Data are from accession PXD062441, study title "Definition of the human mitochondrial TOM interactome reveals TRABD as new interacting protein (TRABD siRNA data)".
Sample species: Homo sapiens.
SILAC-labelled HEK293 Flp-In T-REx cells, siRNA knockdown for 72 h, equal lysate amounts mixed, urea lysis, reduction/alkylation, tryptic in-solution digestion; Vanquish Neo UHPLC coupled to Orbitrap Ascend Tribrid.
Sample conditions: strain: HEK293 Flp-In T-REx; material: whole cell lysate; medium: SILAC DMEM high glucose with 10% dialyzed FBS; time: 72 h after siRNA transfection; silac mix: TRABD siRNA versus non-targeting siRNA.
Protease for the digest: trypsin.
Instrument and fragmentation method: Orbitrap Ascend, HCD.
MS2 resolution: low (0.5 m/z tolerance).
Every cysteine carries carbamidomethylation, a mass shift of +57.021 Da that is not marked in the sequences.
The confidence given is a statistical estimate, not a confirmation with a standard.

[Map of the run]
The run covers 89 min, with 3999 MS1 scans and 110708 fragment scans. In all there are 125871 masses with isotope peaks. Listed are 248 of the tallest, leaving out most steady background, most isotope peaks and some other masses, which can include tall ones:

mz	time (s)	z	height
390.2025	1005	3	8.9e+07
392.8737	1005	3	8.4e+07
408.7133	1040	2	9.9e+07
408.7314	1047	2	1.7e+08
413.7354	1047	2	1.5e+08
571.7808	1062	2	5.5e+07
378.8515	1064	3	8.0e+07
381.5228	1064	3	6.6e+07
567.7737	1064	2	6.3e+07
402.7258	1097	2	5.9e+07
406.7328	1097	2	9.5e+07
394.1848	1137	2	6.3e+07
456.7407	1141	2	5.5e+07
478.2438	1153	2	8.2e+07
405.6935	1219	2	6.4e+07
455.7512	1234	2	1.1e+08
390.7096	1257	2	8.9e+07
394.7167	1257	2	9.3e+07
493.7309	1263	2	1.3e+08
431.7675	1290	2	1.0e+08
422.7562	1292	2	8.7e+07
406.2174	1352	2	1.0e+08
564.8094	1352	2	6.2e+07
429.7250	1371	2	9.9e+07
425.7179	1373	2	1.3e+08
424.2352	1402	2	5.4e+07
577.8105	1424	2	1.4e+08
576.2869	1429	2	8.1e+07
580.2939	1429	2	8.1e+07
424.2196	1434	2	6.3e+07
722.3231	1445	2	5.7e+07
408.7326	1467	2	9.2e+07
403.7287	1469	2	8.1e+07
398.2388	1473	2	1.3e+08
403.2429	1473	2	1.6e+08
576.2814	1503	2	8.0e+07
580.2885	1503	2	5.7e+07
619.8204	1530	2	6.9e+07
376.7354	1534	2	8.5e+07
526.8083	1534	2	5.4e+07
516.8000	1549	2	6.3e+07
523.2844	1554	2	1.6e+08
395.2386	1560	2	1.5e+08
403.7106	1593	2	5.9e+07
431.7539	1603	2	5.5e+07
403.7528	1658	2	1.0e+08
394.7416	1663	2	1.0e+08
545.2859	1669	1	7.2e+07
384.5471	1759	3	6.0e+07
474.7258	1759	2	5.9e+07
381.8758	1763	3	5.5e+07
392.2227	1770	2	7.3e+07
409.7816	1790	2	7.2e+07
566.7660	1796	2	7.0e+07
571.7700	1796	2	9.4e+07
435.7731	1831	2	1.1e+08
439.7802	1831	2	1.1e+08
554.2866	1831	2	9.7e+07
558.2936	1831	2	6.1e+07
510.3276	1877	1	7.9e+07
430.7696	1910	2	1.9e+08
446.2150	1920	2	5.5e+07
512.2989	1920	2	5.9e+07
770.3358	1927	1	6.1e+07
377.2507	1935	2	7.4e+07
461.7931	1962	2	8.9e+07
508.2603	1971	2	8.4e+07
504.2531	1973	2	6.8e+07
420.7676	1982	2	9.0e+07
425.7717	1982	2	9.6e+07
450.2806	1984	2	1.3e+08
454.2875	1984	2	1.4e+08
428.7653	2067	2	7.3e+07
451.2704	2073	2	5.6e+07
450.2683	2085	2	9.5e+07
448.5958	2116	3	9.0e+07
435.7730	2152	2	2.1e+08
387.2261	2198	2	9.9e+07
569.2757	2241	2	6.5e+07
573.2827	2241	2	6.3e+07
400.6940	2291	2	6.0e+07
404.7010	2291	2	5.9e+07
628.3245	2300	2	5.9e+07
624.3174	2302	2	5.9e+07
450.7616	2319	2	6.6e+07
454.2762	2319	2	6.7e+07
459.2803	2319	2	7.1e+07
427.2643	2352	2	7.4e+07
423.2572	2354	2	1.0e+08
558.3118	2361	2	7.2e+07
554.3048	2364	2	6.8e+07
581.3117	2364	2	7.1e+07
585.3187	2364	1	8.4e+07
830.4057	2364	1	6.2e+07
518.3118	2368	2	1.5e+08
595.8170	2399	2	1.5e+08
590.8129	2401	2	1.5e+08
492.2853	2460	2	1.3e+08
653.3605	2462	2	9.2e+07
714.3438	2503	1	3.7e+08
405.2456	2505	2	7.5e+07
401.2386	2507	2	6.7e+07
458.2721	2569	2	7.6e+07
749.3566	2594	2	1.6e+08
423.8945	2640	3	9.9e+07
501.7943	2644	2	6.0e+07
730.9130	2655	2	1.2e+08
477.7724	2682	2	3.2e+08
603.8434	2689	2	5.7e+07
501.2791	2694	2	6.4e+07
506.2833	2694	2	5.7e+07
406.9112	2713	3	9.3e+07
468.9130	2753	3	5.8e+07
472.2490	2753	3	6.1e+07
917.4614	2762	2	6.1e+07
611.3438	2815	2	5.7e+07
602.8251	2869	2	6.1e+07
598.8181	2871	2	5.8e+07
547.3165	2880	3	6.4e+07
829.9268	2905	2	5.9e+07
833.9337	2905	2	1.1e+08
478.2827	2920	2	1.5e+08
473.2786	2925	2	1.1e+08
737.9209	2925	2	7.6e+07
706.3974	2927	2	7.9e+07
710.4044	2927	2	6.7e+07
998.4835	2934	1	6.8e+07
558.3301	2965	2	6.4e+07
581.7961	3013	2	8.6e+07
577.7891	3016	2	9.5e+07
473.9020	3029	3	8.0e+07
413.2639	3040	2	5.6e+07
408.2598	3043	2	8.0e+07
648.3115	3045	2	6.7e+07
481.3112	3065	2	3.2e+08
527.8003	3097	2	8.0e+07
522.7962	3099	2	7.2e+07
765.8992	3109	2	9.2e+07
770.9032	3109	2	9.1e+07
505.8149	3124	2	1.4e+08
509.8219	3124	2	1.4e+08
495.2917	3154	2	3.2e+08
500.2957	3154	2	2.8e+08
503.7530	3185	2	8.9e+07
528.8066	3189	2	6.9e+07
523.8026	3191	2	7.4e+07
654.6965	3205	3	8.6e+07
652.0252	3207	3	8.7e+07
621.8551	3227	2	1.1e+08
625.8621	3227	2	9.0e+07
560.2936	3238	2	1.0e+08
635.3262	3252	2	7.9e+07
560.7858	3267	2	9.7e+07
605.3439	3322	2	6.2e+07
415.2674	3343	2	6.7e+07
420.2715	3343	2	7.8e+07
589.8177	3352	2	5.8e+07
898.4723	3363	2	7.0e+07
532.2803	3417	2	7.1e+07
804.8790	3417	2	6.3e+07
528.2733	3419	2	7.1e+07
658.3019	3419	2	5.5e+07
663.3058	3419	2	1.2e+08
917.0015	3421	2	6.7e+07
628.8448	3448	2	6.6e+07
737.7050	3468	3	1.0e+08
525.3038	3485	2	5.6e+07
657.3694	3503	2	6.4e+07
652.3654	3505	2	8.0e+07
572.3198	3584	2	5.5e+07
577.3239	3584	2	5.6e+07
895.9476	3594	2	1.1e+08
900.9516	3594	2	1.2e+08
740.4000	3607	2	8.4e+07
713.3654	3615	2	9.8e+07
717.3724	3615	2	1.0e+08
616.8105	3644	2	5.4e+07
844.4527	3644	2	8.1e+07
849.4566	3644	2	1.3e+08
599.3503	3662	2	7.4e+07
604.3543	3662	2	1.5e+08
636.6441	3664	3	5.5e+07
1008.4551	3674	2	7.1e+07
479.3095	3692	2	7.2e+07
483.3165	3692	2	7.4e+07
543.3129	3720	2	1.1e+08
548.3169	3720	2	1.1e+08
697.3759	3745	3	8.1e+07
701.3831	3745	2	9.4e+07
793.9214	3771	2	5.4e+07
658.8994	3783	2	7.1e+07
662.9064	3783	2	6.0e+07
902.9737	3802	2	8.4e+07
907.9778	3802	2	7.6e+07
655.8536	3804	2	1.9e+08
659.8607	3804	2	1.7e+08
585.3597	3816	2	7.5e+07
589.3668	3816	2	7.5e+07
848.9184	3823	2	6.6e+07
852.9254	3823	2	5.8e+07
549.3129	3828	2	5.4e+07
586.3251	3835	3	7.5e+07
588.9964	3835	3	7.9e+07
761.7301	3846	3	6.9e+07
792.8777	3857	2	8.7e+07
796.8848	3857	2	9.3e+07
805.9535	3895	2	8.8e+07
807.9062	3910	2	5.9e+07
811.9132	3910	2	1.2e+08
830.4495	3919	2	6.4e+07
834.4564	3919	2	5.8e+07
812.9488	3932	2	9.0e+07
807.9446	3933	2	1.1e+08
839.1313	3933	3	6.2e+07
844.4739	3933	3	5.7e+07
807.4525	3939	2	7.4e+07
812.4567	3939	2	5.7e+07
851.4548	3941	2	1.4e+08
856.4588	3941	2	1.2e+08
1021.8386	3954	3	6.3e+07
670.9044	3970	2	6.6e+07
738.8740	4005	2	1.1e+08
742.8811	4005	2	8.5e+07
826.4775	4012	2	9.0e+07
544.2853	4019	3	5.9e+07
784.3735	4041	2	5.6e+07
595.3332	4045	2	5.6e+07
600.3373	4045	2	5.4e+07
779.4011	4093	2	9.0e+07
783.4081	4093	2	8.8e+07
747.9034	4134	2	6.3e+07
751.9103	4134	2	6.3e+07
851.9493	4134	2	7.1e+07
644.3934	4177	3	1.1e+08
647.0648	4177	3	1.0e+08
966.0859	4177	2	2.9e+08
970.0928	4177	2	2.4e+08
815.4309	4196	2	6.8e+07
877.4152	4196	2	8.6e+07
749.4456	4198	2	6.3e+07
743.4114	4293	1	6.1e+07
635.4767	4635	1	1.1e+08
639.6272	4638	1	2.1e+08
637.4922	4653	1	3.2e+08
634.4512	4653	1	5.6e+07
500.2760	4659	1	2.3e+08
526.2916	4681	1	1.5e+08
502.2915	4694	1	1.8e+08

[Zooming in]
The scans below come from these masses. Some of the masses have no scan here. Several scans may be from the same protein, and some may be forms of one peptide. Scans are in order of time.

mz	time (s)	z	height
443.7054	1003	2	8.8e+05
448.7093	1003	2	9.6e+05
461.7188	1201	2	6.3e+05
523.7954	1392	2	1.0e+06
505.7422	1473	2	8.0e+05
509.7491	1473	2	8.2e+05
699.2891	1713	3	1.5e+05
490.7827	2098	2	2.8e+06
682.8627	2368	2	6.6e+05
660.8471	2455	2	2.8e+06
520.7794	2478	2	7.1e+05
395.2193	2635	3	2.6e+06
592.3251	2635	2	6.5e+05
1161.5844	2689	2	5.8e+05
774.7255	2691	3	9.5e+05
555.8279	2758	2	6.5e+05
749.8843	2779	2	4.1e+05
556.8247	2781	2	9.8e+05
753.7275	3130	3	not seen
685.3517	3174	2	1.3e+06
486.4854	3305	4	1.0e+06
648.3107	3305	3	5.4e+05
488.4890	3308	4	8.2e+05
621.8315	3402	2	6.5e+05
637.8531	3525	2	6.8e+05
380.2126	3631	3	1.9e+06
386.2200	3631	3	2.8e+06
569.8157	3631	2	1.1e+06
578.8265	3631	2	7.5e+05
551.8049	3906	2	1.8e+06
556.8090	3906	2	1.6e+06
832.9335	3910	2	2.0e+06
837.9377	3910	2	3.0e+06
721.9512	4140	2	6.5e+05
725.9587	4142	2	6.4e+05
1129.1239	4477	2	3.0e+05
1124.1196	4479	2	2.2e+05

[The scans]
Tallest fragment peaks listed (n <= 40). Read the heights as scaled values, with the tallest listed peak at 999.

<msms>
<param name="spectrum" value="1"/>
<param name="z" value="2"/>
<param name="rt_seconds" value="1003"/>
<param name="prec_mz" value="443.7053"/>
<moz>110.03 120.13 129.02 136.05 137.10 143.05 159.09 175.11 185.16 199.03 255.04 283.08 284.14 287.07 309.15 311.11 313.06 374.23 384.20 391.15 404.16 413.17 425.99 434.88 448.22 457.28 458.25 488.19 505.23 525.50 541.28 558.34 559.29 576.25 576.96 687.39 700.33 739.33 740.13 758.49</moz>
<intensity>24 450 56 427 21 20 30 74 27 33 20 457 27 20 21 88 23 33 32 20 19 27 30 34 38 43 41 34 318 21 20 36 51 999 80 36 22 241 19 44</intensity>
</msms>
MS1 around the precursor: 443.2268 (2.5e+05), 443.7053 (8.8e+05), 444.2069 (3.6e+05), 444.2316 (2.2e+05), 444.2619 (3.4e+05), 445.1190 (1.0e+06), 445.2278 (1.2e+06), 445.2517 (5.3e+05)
Assignments:
Y immonium: 136.05
y1: 175.11
a2: 283.08
b2: 311.11
y3-NH3: 374.23
y3: 391.15
prec-H2O++: 434.88
y4: 448.22
y5-NH3: 488.19
y5: 505.23
y6-H2O: 558.34
y6-NH3: 559.29
y6: 576.25
y7: 739.33
Possible peptides:
1) FYAGGSER [0.99]

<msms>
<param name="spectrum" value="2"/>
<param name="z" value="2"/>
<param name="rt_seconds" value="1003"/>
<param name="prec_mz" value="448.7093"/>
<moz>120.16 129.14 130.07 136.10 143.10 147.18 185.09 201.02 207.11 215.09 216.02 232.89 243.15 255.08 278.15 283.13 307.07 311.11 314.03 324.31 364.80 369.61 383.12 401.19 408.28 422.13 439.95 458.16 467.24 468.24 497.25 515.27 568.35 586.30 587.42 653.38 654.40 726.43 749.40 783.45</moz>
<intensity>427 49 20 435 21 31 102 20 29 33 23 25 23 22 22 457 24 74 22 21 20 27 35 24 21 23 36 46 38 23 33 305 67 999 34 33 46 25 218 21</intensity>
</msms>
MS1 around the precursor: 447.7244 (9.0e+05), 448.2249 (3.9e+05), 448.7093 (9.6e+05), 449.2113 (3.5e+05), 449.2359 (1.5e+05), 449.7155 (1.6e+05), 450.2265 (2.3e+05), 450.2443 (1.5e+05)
Against scan 1, the neutral mass is about 10.01 Da heavier. Recurring here: scan 1's b2. Moved by the same mass: that scan's y1 to 185.09, y3 to 401.19, y4 to 458.16, y5 to 515.27, y6 to 586.30.
Assignments:
Y immonium: 136.10
y1: 185.09
a2: 283.13
b2: 311.11
y2: 314.03
y3-H2O: 383.12
y3: 401.19
y4: 458.16
y5-H2O: 497.25
y5: 515.27
y6-H2O: 568.35
y6: 586.30
y6 13C: 587.42
y7: 749.40
Possible peptides:
1) FYAGGSER[+10.0083] [0.99]

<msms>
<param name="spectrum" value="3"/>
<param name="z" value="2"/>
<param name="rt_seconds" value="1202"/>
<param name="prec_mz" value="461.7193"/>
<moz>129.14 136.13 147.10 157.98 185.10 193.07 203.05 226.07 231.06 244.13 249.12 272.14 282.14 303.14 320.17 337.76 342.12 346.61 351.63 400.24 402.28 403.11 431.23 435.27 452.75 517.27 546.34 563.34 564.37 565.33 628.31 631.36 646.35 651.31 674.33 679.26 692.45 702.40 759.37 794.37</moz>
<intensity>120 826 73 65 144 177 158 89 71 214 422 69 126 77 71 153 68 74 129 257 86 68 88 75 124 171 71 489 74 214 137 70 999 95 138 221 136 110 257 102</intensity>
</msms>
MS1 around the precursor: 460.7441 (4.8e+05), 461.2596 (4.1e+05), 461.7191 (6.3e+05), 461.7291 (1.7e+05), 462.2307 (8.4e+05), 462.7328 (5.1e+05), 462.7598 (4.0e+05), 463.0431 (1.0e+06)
Assignments:
y1: 185.10
a2: 249.12
y2: 272.14
prec-H2O++: 452.75
y4: 517.27
y5-H2O: 628.31
y5: 646.35
b5: 651.31
y6: 759.37
Possible peptides:
1) YIENMSR[+10.0083] [0.99]

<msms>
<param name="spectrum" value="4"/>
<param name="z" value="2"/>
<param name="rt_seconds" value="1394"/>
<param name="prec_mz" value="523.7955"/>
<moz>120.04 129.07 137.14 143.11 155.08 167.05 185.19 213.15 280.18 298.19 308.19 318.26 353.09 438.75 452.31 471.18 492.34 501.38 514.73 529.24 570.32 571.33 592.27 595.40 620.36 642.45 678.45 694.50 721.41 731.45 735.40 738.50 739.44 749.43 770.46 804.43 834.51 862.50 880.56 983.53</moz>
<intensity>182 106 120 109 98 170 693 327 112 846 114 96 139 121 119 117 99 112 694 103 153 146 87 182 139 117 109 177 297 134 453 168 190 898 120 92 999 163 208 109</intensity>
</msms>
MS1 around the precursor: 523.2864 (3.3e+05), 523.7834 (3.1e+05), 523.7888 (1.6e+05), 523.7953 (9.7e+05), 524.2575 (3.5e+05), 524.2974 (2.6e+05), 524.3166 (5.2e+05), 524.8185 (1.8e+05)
Assignments:
y1: 185.19
y2-H2O: 280.18
y2: 298.19
b3: 353.09
b4: 452.31
prec-H2O++: 514.73
y5: 595.40
b6: 620.36
y6: 694.50
a7: 721.41
b7-H2O: 731.45
b7: 749.43
a8: 834.51
b8: 862.50
y8: 880.56
Possible peptides:
1) R[+10.0083]GEVPAELR[+10.0083] [0.99]

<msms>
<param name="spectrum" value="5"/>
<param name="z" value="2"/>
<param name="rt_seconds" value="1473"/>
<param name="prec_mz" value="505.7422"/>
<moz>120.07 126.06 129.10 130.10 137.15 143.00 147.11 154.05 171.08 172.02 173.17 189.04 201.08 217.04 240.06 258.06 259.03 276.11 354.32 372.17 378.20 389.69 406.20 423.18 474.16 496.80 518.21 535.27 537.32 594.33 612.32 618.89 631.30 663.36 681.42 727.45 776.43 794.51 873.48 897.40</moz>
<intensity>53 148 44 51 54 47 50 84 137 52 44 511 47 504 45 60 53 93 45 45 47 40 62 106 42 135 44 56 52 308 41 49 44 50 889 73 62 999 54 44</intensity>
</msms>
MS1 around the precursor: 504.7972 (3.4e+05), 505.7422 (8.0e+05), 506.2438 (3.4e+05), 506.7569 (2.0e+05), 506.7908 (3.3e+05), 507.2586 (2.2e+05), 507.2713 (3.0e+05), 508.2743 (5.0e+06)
Assignments:
F immonium: 120.07
y1-H2O: 129.10
y1-NH3: 130.10
y1: 147.11
a2: 189.04
b2: 217.04
y2: 276.11
y3-NH3: 406.20
y3: 423.18
b5: 474.16
prec-H2O++: 496.80
y4: 537.32
y5: 594.33
y6-H2O: 663.36
y6: 681.42
y7-H2O: 776.43
y7: 794.51
Possible peptides:
1) SELSGNFEK [0.99]

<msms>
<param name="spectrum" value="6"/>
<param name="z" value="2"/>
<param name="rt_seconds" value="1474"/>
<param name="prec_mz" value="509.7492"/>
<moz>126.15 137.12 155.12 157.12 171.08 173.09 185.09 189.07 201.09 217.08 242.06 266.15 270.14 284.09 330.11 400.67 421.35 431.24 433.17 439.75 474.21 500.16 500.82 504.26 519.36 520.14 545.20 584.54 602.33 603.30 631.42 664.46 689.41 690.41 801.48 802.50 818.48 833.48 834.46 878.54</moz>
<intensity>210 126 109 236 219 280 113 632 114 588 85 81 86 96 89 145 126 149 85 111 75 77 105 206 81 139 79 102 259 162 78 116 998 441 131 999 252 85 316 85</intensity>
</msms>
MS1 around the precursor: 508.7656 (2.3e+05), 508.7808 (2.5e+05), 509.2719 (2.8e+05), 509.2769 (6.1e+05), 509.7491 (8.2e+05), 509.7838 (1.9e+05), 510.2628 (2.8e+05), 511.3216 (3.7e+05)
Relative to scan 5, this peptide measures about 8.01 Da heavier. Recurring here: that scan's b2 and b5. Shifted by that mass: scan 5's y1 to 155.12, y2 to 284.09, y3 to 431.24, y4 to 545.20, y5 to 602.33.
Assignments:
y1-H2O: 137.12
y1: 155.12
a2: 189.07
b2: 217.08
y2-H2O: 266.15
y2: 284.09
b3: 330.11
y3: 431.24
b5: 474.21
prec-H2O++: 500.82
y4: 545.20
y5: 602.33
y6: 689.41
y6 13C: 690.41
y7: 802.50
Possible peptides:
1) SELSGNFEK[+8.0142] [0.99]

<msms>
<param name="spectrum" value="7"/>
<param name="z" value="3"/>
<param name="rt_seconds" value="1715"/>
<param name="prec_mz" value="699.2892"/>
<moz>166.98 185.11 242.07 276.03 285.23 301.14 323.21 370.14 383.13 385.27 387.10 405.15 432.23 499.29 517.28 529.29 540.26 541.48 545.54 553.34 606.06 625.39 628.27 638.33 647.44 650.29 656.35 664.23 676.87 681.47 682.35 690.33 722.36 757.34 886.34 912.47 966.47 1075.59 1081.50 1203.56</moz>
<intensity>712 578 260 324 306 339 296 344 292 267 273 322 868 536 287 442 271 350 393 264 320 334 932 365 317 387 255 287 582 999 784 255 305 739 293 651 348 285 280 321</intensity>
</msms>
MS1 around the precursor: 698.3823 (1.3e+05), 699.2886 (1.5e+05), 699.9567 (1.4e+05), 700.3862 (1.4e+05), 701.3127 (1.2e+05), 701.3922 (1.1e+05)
Assignments:
y1: 185.11
y3: 370.14
y4: 499.29
b9++: 541.48
b10++: 606.06
y5: 628.27
b6: 722.36
y6: 757.34
y7: 886.34
b8: 966.47
b9: 1081.50
Possible peptides:
1) DLIHDQDEDEEEEEGQR[+10.0083] [0.99]

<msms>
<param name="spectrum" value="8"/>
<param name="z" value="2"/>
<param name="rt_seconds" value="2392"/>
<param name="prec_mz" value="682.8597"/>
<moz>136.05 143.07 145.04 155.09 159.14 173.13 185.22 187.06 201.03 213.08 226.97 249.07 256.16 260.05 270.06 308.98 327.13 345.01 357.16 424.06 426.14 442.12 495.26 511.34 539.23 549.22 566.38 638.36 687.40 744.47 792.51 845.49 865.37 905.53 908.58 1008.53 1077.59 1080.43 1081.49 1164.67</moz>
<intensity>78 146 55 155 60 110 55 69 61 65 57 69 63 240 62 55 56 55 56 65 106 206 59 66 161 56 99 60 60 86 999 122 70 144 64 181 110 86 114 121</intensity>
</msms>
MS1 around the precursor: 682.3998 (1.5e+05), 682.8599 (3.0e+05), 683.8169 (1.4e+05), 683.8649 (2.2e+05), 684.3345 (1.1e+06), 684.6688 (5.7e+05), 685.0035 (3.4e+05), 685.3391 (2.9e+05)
Assignments:
y1: 155.09
a2: 173.13
b2: 201.03
a3: 260.05
b3-H2O: 270.06
b4-H2O: 327.13
b4: 345.01
b5-H2O: 442.12
y4: 495.26
y10++: 539.23
y5: 566.38
y7: 792.51
y8: 905.53
y10: 1077.59
y11: 1164.67
Possible peptides:
1) EASGDLPEAQIVK[+8.0142] [0.99]

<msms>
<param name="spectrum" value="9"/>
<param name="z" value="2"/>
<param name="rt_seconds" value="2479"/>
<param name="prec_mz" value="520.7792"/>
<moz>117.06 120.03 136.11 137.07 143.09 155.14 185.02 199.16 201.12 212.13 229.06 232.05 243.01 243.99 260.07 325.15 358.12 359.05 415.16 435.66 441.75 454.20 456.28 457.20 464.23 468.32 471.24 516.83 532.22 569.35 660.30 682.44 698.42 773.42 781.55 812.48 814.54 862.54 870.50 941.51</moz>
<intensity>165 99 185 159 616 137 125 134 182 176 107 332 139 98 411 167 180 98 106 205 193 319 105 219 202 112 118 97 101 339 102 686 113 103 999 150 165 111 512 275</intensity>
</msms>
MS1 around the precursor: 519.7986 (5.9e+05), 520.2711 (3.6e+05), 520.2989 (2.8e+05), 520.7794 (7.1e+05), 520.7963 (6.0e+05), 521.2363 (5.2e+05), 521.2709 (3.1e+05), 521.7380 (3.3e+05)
Assignments:
y1: 155.14
y2: 212.13
a2: 232.05
b2: 260.07
y3: 325.15
y4: 454.20
y8++: 471.24
y5: 569.35
y6: 682.44
b6-H2O: 698.42
y7: 781.55
y8: 941.51
Possible peptides:
1) VCVIDEIGK[+8.0142] [0.99]

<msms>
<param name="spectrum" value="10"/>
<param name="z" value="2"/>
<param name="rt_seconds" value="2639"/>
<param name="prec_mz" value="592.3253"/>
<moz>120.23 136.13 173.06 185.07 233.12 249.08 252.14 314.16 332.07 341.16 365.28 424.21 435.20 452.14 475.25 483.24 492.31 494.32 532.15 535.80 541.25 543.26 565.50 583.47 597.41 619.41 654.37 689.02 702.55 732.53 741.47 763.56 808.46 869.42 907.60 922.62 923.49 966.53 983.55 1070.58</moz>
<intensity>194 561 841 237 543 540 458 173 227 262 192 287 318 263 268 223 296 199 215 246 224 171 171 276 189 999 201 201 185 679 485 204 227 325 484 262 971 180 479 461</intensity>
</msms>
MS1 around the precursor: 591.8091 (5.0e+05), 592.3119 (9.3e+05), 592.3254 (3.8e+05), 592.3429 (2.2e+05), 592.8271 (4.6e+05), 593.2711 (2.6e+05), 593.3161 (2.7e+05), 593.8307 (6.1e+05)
Assignments:
F immonium: 120.23
a2: 173.06
y1: 185.07
y2-H2O: 314.16
y2: 332.07
a4: 424.21
y7++ or b4-NH3: 435.20
b4: 452.14
y8++: 492.31
y4: 532.15
y9++: 535.80
b5: 565.50
prec-H2O++: 583.47
y5: 619.41
y6: 732.53
y7: 869.42
y8-NH3: 966.53
y8: 983.55
y9: 1070.58
Possible peptides:
1) LSNHISSLFR[+10.0083] [0.99]

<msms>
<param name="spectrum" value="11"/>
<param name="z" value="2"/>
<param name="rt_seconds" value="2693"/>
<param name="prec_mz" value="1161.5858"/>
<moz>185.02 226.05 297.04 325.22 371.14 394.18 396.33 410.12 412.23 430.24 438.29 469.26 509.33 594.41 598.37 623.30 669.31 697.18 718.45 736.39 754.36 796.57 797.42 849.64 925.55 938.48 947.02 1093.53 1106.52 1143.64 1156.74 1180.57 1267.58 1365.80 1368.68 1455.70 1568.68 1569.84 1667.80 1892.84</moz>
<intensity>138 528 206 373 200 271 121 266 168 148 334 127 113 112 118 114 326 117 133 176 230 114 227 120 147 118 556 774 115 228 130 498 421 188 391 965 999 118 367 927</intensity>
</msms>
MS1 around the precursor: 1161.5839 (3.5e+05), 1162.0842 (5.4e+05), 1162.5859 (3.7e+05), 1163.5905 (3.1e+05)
Assignments:
y2: 226.05
b5-H2O: 412.23
b5: 430.24
y4: 469.26
b6-H2O: 509.33
y5: 598.37
y6: 669.31
b8-H2O: 736.39
b8: 754.36
y7: 797.42
y8: 925.55
y18++: 947.02
y10: 1093.53
y11: 1180.57
y12: 1267.58
y13: 1368.68
y14: 1455.70
y15: 1568.68
y15 13C: 1569.84
y16: 1667.80
y18: 1892.84
Possible peptides:
1) LGSTAPQVLSTSSPAQQAENEAK[+8.0142] [0.99]

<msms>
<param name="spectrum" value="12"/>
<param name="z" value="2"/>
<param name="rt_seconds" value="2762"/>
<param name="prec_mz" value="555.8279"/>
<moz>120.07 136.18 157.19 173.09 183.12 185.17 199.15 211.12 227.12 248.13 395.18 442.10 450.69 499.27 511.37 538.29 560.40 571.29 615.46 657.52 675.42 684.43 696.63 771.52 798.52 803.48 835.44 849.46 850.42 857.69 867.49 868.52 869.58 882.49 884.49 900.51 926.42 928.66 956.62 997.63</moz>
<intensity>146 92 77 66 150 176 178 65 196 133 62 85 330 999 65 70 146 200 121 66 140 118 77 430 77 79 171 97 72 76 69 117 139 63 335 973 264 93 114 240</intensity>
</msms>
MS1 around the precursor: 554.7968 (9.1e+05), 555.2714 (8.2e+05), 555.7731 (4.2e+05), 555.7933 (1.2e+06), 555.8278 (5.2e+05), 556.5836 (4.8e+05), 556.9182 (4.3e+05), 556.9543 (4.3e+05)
Assignments:
y1: 185.17
a2: 199.15
b2: 227.12
y9++: 499.27
y5: 571.29
y6: 684.43
y7: 771.52
y8-NH3: 867.49
y8: 884.49
b9: 926.42
y9: 997.63
Possible peptides:
1) LLISLSQGNR[+10.0083] [0.99]

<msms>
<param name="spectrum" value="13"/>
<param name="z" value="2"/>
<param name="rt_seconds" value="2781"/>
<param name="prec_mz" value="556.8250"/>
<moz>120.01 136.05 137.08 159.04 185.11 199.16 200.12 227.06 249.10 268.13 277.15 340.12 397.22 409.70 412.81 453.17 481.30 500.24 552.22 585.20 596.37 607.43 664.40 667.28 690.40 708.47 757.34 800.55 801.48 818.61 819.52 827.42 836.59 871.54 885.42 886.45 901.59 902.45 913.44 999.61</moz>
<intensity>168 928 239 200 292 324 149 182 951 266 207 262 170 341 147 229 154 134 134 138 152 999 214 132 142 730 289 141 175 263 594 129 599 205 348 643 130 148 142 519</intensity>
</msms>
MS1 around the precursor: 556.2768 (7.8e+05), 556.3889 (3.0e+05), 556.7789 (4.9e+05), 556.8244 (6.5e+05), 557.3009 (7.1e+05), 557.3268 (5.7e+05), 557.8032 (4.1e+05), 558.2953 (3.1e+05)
Assignments:
Y immonium: 136.05
a2: 249.10
y2: 268.13
b2: 277.15
y3: 397.22
y8++: 500.24
y5: 607.43
y6: 708.47
y7-H2O: 818.61
y7-NH3: 819.52
b7-H2O: 827.42
y7: 836.59
y8: 999.61
Possible peptides:
1) LYQTPLELK[+8.0142] [0.99]

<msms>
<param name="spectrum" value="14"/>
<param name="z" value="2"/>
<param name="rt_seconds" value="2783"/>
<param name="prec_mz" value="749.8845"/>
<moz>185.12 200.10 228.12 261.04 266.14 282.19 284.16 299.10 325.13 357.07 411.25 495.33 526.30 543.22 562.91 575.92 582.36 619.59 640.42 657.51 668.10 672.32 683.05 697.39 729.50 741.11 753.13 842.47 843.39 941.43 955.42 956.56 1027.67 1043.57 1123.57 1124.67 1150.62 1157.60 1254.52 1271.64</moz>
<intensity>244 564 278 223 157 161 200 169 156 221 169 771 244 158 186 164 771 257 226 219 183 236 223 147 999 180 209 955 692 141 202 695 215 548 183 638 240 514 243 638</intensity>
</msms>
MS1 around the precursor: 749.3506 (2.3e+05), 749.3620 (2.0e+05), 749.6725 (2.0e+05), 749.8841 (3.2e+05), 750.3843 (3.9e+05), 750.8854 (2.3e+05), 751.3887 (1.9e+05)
Assignments:
y1: 185.12
a2: 200.10
b2: 228.12
y2-NH3: 282.19
y2: 299.10
b3-NH3: 325.13
y4: 495.33
b5-NH3: 526.30
b5: 543.22
y5: 582.36
y6: 729.50
prec-H2O++: 741.11
y7: 842.47
y8: 956.56
y9: 1043.57
y10: 1157.60
y11: 1271.64
Possible peptides:
1) NLNNSNLFSPVNR[+10.0083] [0.99]

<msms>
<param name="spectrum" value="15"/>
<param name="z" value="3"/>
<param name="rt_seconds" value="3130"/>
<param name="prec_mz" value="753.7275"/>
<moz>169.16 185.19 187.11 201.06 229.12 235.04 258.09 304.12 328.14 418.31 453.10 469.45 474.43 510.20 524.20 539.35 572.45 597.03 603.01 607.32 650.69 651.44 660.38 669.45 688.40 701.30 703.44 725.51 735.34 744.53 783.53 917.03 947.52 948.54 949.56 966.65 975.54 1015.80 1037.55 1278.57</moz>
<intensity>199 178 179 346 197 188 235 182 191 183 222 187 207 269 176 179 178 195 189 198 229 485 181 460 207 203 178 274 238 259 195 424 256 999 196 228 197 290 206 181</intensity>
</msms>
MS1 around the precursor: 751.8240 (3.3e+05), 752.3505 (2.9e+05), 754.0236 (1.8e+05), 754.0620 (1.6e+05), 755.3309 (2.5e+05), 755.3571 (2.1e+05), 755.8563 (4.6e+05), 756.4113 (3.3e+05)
Assignments:
y1: 185.19
a2: 201.06
b2: 229.12
b3: 328.14
y4: 469.45
b5-H2O: 572.45
y11++: 607.32
b6: 703.44
b13-H2O++: 744.53
y16++: 917.03
y9: 948.54
y9 13C: 949.56
y17++: 966.65
Possible peptides:
1) EVVVYLDDNQK[+8.0142]PPVGEGLNR[+10.0083] [0.85]

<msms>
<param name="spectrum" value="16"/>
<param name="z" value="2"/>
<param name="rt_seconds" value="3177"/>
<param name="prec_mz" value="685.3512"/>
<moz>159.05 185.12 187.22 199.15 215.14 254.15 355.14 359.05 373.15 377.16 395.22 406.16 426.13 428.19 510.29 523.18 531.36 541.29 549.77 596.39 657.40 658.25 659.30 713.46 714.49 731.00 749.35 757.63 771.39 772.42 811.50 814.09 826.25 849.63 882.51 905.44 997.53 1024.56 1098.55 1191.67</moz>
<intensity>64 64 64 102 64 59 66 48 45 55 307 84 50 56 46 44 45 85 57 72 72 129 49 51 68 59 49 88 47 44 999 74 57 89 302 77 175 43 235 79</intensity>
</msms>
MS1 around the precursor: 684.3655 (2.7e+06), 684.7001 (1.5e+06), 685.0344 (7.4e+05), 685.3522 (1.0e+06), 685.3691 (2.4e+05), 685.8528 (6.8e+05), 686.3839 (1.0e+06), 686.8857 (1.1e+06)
Assignments:
b2: 159.05
y1: 185.12
b3-H2O: 254.15
b4-H2O: 355.14
b4: 373.15
y3: 395.22
y7++: 406.16
y4: 510.29
a6: 531.36
b6-H2O: 541.29
y10++: 549.77
y5: 657.40
b8: 713.46
y6: 714.49
y7: 811.50
y8: 882.51
y9: 997.53
y10: 1098.55
Possible peptides:
1) GTITDAPGFDPLR[+10.0083] [0.99]

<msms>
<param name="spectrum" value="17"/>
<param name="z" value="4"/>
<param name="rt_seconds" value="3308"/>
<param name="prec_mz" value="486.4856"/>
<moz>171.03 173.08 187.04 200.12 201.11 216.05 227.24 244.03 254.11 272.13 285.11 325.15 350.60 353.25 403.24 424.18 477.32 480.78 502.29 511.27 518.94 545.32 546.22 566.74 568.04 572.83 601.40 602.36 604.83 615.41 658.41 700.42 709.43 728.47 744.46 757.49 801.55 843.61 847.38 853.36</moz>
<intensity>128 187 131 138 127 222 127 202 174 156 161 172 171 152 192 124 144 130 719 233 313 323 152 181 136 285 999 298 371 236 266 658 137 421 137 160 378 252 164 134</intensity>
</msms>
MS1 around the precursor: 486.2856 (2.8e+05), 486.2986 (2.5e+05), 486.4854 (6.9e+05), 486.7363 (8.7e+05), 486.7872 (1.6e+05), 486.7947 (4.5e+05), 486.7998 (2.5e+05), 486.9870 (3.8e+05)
Assignments:
y6++: 424.18
y7++: 480.78
y13+++: 518.94
y4-H2O: 545.32
y4-H2O 13C: 546.22
y9++: 566.74
y14+++: 568.04
y5: 700.42
y12++: 709.43
y6: 847.38
Possible peptides:
1) LQFHDVAGDIFHQQCK [0.99]

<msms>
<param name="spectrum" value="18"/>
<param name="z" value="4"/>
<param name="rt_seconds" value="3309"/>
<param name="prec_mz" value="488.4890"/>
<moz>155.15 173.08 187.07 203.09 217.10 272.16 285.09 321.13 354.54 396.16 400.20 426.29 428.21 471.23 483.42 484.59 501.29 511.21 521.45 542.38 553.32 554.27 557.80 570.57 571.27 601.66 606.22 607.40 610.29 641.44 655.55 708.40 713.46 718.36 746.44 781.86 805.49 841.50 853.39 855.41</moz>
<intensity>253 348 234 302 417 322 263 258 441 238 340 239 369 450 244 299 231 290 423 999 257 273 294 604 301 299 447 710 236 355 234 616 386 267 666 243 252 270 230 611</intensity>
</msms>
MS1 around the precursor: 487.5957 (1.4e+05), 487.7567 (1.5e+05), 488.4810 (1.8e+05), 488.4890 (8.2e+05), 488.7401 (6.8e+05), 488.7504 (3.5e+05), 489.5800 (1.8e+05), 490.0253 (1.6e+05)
Against scan 17, this peptide measures about 8.01 Da heavier. Moved by the same mass, divided by the ion's charge: that scan's y5 to 708.40, y6 to 855.41, y6++ to 428.21, y12++ to 713.46.
Assignments:
y1: 155.15
b5++: 321.13
y6++: 428.21
b9-H2O++: 483.42
y8++: 542.38
y4-H2O: 553.32
y4-NH3: 554.27
y9++ or y14+++: 570.57
y4: 571.27
y10++: 606.22
b5: 641.44
y5: 708.40
y12++: 713.46
y13++: 781.86
y6: 855.41
Possible peptides:
1) LQFHDVAGDIFHQQCK[+8.0142] [0.99]

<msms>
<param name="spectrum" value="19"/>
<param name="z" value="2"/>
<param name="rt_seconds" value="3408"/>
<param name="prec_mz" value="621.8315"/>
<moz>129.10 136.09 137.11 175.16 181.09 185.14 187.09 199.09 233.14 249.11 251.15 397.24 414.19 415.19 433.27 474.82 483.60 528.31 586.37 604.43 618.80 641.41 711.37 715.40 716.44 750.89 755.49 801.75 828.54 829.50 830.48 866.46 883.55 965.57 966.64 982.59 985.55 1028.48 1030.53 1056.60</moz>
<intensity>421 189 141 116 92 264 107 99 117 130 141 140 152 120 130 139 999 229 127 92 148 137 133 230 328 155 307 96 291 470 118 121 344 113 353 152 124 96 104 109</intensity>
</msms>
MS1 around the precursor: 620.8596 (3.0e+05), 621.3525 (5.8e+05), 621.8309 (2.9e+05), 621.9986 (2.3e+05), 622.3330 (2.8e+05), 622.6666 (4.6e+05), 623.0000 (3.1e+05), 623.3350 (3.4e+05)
Assignments:
y1: 185.14
a2: 233.14
y3: 397.24
y4: 528.31
y5: 641.41
b6: 715.40
y6: 755.49
y7-NH3: 866.46
y7: 883.55
y8-NH3: 965.57
y8: 982.59
a9: 1030.53
Possible peptides:
1) EMVQNLMVLR[+10.0083] [0.99]

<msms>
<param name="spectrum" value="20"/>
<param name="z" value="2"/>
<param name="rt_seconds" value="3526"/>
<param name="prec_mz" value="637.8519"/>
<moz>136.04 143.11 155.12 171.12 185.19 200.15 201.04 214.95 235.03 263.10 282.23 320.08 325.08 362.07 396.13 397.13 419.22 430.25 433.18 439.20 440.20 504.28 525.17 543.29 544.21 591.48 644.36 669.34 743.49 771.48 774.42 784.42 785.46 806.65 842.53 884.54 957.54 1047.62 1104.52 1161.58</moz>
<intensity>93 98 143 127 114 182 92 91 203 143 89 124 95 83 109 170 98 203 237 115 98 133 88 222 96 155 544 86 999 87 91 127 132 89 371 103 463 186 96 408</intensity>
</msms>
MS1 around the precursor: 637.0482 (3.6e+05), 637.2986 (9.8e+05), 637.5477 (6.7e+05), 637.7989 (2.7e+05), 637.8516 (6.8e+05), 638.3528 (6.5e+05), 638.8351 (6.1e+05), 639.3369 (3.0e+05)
Assignments:
a2: 143.11
b2: 171.12
y1: 185.19
y4: 430.25
b4: 433.18
a5: 504.28
y5: 543.29
y5 13C: 544.21
y6: 644.36
y7: 743.49
y8: 842.53
y9: 957.54
y10: 1104.52
y11: 1161.58
Possible peptides:
1) IGFDVVTLSGTR[+10.0083] [0.99]

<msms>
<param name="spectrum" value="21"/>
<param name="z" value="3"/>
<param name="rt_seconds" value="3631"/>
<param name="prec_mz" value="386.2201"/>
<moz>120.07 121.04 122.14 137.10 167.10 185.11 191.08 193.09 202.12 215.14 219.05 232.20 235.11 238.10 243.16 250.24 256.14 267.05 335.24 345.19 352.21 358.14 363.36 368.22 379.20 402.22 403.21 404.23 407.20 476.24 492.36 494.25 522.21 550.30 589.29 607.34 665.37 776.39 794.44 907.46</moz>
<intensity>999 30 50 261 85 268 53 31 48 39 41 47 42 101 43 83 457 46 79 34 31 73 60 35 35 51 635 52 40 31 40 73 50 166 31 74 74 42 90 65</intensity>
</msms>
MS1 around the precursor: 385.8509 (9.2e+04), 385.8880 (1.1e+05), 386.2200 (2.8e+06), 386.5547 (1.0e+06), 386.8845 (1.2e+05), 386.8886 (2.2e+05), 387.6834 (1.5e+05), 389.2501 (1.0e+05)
Assignments:
F immonium: 120.07
y1-H2O: 167.10
y1: 185.11
y3++: 202.12
b2-H2O: 232.20
b2: 250.24
y2: 256.14
a3: 335.24
b3-H2O: 345.19
b3: 363.36
y3: 403.21
y3 13C: 404.23
b4: 492.36
y8++: 522.21
y4: 550.30
b5: 607.34
y5: 665.37
y6-H2O: 776.39
y6: 794.44
y7: 907.46
Possible peptides:
1) LK[+8.0142]LEDFFAR[+10.0083] [0.99]

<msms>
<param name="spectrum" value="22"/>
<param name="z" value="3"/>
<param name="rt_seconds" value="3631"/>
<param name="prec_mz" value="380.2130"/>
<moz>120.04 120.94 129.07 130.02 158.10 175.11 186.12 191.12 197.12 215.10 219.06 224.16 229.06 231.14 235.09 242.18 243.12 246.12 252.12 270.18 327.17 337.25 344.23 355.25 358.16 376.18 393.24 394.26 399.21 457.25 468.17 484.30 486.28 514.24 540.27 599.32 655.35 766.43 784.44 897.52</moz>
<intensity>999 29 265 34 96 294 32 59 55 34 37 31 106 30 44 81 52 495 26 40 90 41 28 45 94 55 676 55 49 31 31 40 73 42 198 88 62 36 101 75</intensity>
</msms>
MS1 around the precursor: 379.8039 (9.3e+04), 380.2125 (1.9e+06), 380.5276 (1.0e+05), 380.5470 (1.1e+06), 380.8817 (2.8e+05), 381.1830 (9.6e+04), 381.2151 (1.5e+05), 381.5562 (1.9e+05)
Assignments:
F immonium: 120.04
y1-NH3: 158.10
y1: 175.11
y3++: 197.12
b2-H2O: 224.16
y2-NH3: 229.06
b2: 242.18
y2: 246.12
a3: 327.17
b3-H2O: 337.25
b3: 355.25
y3-NH3: 376.18
y3: 393.24
y3 13C: 394.26
b4: 484.30
y4: 540.27
b5: 599.32
y5: 655.35
y6: 784.44
y7: 897.52
Possible peptides:
1) LKLEDFFAR [0.98]

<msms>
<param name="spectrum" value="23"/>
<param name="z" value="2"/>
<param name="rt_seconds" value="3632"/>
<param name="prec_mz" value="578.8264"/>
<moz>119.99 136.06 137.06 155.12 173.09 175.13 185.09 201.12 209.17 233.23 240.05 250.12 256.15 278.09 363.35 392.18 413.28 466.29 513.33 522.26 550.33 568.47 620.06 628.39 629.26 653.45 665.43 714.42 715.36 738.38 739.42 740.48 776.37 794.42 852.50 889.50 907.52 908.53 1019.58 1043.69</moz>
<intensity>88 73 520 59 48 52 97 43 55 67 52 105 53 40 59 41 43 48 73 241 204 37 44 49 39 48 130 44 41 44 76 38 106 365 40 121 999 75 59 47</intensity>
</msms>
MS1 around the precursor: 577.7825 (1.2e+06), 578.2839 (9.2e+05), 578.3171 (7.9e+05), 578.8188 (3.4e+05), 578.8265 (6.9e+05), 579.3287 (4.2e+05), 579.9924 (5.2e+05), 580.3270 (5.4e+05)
The same neutral mass as scan 21, at another charge and at about the same time. Shared peaks include that scan's b3, y1, y2, y4, y5, y6, y7 and y8++.
Assignments:
F immonium: 119.99
y1: 185.09
b2-NH3: 233.23
b2: 250.12
y2: 256.15
b3: 363.35
y8-H2O++: 513.33
y8++: 522.26
y4: 550.33
y5: 665.43
y6-H2O: 776.37
y6: 794.42
y7-H2O: 889.50
y7: 907.52
y7 13C: 908.53
y8: 1043.69
Possible peptides:
1) LK[+8.0142]LEDFFAR[+10.0083] [0.99]

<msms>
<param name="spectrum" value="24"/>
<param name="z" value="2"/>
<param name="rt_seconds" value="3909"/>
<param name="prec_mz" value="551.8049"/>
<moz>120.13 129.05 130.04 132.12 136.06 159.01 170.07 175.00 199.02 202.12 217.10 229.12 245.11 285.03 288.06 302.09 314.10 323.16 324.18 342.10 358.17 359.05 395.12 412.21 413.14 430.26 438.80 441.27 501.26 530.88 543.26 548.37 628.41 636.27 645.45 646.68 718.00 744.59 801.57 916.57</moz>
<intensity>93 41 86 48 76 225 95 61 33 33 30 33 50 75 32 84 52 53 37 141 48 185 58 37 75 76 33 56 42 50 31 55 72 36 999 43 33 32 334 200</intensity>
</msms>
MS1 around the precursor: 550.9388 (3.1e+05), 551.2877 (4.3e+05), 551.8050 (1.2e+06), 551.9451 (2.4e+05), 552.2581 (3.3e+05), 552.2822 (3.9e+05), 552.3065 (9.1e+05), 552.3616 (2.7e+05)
Assignments:
F immonium: 120.13
y1: 175.00
b2: 302.09
b3-NH3: 342.10
b3: 359.05
a4: 430.26
y4: 548.37
y5-NH3: 628.41
y5: 645.45
y6: 744.59
y7: 801.57
y8: 916.57
Possible peptides:
1) WDGVPFILR [0.99]

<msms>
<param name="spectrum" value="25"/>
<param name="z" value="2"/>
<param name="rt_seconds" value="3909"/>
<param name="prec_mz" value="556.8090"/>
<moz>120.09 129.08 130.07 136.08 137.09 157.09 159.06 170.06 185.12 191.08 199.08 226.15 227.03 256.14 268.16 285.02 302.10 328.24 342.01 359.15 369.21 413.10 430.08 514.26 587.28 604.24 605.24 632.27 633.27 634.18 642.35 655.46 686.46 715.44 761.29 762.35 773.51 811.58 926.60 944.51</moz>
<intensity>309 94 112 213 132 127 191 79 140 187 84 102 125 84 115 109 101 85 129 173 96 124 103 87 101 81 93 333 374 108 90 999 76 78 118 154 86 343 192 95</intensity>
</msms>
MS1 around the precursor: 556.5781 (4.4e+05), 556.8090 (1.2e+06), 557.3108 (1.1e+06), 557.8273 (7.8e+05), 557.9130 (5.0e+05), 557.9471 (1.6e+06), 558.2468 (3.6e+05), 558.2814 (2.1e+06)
Relative to scan 24, this peptide measures about 10.01 Da heavier. Recurring here: scan 24's b2 and b3. Shifted by that mass: that scan's y1 to 185.12, y5 to 655.46, y7 to 811.58, y8 to 926.60.
Assignments:
F immonium: 120.09
y1: 185.12
b2: 302.10
y5++: 328.24
b3: 359.15
y5: 655.46
y7: 811.58
y8: 926.60
Possible peptides:
1) WDGVPFILR[+10.0083] [0.99]

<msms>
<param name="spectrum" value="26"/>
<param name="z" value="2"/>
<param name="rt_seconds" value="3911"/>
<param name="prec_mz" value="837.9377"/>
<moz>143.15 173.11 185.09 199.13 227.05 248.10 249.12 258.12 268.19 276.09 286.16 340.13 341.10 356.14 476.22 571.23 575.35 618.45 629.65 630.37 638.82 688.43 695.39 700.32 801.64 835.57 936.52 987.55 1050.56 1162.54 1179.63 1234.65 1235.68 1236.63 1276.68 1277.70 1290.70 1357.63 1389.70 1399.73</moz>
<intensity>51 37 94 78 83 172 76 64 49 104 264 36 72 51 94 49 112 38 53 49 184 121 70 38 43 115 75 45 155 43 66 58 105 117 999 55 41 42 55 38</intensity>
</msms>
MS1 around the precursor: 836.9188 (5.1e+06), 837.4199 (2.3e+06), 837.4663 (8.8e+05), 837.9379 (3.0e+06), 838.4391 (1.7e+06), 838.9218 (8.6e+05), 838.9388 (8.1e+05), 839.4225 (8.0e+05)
Assignments:
b2: 173.11
y1: 185.09
a3: 258.12
b3-H2O: 268.19
b3: 286.16
y4: 476.22
y5: 575.35
y11++: 638.82
y6: 688.43
y12++: 695.39
y7: 835.57
y8: 936.52
b9: 987.55
y9: 1050.56
y10-NH3: 1162.54
y10: 1179.63
y11: 1276.68
y11 13C: 1277.70
y12: 1389.70
Possible peptides:
1) DGLLPENTFIVGYAR[+10.0083] [0.99]

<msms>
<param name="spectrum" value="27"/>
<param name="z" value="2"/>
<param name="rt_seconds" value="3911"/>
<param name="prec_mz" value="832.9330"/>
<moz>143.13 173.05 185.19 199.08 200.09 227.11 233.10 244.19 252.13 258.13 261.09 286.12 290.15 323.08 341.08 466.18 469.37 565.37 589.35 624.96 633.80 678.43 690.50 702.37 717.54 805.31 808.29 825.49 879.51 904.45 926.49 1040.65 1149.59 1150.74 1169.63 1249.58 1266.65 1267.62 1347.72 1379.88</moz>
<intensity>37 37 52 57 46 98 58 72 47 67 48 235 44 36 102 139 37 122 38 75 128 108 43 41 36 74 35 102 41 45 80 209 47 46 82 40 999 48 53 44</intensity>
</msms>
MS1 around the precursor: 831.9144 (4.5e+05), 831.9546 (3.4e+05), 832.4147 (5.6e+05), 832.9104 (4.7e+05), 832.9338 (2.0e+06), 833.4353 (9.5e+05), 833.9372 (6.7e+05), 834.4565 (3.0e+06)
Compared with scan 26, the neutral mass is about 10.01 Da lighter. The peaks in common include that scan's b2 and b3. Moved by the same mass: scan 26's y4 to 466.18, y5 to 565.37, y6 to 678.43, y7 to 825.49, y8 to 926.49.
Assignments:
b2: 173.05
a3: 258.13
b3: 286.12
y4: 466.18
y5: 565.37
y11-H2O++: 624.96
y11++: 633.80
y6: 678.43
y12++: 690.50
y7: 825.49
y8: 926.49
y9: 1040.65
y10: 1169.63
y11-NH3: 1249.58
y11: 1266.65
y11 13C: 1267.62
y12: 1379.88
Possible peptides:
1) DGLLPENTFIVGYAR [0.99]

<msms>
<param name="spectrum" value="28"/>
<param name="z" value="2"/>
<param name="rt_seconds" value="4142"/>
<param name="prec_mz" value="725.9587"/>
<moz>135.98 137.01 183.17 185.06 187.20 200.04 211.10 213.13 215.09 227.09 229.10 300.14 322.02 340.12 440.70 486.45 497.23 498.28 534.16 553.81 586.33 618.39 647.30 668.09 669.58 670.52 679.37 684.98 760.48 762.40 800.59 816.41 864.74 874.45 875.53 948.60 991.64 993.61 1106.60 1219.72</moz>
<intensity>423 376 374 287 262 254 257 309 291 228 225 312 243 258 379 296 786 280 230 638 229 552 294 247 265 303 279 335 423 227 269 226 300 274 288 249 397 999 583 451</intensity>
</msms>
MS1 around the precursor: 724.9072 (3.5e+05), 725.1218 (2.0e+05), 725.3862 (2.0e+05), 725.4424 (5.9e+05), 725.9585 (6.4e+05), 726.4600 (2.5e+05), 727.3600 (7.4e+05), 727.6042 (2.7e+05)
Assignments:
a2: 183.17
b2: 211.10
y2-NH3: 215.09
b9++: 497.23
b10++: 553.81
y12++: 669.58
b8: 864.74
y9: 991.64
b9: 993.61
b10: 1106.60
b11: 1219.72
Possible peptides:
1) IPLK[+8.0142]PPPLELLNV [0.99]

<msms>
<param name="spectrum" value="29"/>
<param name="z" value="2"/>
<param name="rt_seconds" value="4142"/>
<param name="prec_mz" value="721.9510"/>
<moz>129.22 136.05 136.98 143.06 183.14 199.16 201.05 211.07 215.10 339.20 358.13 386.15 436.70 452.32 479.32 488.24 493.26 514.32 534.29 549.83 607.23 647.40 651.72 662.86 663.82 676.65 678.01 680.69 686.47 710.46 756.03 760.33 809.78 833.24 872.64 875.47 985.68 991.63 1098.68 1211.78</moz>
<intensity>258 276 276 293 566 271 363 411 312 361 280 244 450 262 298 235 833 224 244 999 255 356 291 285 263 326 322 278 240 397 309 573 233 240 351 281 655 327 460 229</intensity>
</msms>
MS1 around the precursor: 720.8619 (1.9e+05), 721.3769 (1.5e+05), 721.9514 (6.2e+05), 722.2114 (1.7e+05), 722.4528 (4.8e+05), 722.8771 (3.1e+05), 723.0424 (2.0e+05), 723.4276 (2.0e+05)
Compared with scan 28, the neutral mass is about 8.02 Da lighter. Recurring here: that scan's b2 and y9. Moved by the same mass, divided by the ion's charge: that scan's b9 to 985.68, b9++ to 493.26, b10 to 1098.68, b10++ to 549.83, b11 to 1211.78.
Assignments:
a2: 183.14
b2: 211.07
y2-NH3: 215.10
b4: 452.32
b9++: 493.26
b10++: 549.83
b9: 985.68
y9: 991.63
b10: 1098.68
b11: 1211.78
Possible peptides:
1) IPLKPPPLELLNV [0.98]

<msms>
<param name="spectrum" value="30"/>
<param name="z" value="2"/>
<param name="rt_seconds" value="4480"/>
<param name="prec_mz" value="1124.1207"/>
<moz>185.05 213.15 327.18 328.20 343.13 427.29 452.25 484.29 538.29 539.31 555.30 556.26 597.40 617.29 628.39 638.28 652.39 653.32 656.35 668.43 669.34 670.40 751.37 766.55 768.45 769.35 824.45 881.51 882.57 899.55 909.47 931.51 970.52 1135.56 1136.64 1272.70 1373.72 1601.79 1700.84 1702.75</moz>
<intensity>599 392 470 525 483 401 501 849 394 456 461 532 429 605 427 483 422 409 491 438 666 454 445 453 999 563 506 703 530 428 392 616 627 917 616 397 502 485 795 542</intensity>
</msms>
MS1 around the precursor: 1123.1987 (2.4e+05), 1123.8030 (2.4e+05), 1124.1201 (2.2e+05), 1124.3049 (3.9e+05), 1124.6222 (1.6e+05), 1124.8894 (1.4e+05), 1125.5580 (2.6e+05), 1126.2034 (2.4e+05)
Assignments:
y4: 484.29
y5: 597.40
y6: 668.43
y8: 909.47
y11: 1272.70
y12: 1373.72
y14: 1601.79
y15: 1700.84
Possible peptides:
1) VGQYVVDLTSFEQLALPVLR [0.90]

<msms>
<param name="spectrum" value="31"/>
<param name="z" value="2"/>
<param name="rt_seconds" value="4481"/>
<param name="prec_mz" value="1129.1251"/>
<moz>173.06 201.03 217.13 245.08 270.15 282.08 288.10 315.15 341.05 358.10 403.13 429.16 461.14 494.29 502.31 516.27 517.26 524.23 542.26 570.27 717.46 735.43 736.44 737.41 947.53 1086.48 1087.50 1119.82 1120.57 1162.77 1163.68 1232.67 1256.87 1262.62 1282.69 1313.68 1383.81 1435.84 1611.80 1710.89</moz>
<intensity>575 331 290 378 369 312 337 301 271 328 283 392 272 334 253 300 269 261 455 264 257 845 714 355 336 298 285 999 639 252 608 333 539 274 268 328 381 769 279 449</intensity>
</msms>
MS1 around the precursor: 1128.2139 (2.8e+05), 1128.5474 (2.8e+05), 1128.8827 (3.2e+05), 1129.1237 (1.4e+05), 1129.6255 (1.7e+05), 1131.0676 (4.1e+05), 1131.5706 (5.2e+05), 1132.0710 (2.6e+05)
Relative to scan 30, this peptide measures about 10.01 Da heavier. Shifted by that mass: that scan's y4 to 494.29, y11 to 1282.69, y12 to 1383.81, y14 to 1611.80, y15 to 1710.89.
Assignments:
y4: 494.29
a9: 947.53
prec-H2O++: 1119.82
y11: 1282.69
y12: 1383.81
y14: 1611.80
y15: 1710.89
Possible peptides:
1) VGQYVVDLTSFEQLALPVLR[+10.0083] [0.60]

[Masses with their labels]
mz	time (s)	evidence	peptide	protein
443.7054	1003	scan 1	FYAGGSER	NSFL1C
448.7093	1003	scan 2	FYAGGSER[+10.0083]	NSFL1C
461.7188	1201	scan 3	YIENMSR[+10.0083]	PHF6
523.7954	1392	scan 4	R[+10.0083]GEVPAELR[+10.0083]	NSFL1C
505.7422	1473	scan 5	SELSGNFEK	ANXA11 (or a close relative)
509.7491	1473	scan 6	SELSGNFEK[+8.0142]	ANXA11 (or a close relative)
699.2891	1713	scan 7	DLIHDQDEDEEEEEGQR[+10.0083]	NSFL1C
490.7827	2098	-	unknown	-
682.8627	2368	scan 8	EASGDLPEAQIVK[+8.0142]	NUP98
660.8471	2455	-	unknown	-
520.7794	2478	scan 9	VCVIDEIGK[+8.0142]	NTPCR
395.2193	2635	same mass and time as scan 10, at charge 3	LSNHISSLFR[+10.0083]	G6PD
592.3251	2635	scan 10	LSNHISSLFR[+10.0083]	G6PD
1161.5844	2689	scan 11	LGSTAPQVLSTSSPAQQAENEAK[+8.0142]	NSFL1C
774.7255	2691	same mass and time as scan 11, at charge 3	LGSTAPQVLSTSSPAQQAENEAK[+8.0142]	NSFL1C
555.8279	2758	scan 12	LLISLSQGNR[+10.0083]	ANXA11
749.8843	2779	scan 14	NLNNSNLFSPVNR[+10.0083]	NUP98
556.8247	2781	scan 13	LYQTPLELK[+8.0142]	NUP98
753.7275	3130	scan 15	EVVVYLDDNQK[+8.0142]PPVGEGLNR[+10.0083]	NUP98
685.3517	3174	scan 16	GTITDAPGFDPLR[+10.0083]	ANXA11
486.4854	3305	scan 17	LQFHDVAGDIFHQQCK	G6PD
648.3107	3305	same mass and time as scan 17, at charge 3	LQFHDVAGDIFHQQCK	G6PD
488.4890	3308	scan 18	LQFHDVAGDIFHQQCK[+8.0142]	G6PD
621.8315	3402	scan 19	EMVQNLMVLR[+10.0083]	G6PD
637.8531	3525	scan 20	IGFDVVTLSGTR[+10.0083]	NTPCR
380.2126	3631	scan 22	LKLEDFFAR	G6PD
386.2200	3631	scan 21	LK[+8.0142]LEDFFAR[+10.0083]	G6PD
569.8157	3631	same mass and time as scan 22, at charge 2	LKLEDFFAR	G6PD
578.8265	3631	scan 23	LK[+8.0142]LEDFFAR[+10.0083]	G6PD
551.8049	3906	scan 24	WDGVPFILR	G6PD
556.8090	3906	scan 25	WDGVPFILR[+10.0083]	G6PD
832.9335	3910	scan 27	DGLLPENTFIVGYAR	G6PD
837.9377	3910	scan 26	DGLLPENTFIVGYAR[+10.0083]	G6PD
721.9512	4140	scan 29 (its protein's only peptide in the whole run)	IPLKPPPLELLNV	NUP42 (rests on one peptide)
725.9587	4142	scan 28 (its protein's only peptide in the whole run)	IPLK[+8.0142]PPPLELLNV	NUP42 (rests on one peptide)
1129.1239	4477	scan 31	VGQYVVDLTSFEQLALPVLR[+10.0083] (uncertain)	NTPCR, if the peptide is right
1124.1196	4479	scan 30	VGQYVVDLTSFEQLALPVLR	NTPCR

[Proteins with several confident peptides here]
- Scans 1, 2, 4, 7 and 11: 4 peptides of NSFL1 cofactor p47 (NSFL1C, Q9UNZ2). These scans cover residues 77-101, 215-223 and 260-282 of its 370 residues.
- Scans 5, 6, 12 and 16: 3 peptides of Annexin A11 (ANXA11, P50995). These scans cover residues 192-204, 256-264 and 337-346 of its 505 residues. 1 of the peptides could also come from a close relative.
- Scans 8, 13, 14 and 15: 4 peptides of Nuclear pore complex protein Nup98-Nup96 (NUP98, P52948). These scans cover residues 604-616, 798-817, 1214-1222 and 1255-1267 of its 1817 residues.
- Scans 9, 20 and 30: 3 peptides of Cancer-related nucleoside-triphosphatase (NTPCR, Q9BSD7). These scans cover residues 48-59, 78-97 and 109-117 of its 190 residues. Scan 31 may belong here too.
- Scans 10, 17, 18, 19, 21, 22, 23, 24, 25, 26 and 27: 6 peptides of Glucose-6-phosphate 1-dehydrogenase (G6PD, P11413). These scans cover residues 58-72, 96-104, 183-192, 206-215, 349-357 and 371-386 of its 515 residues.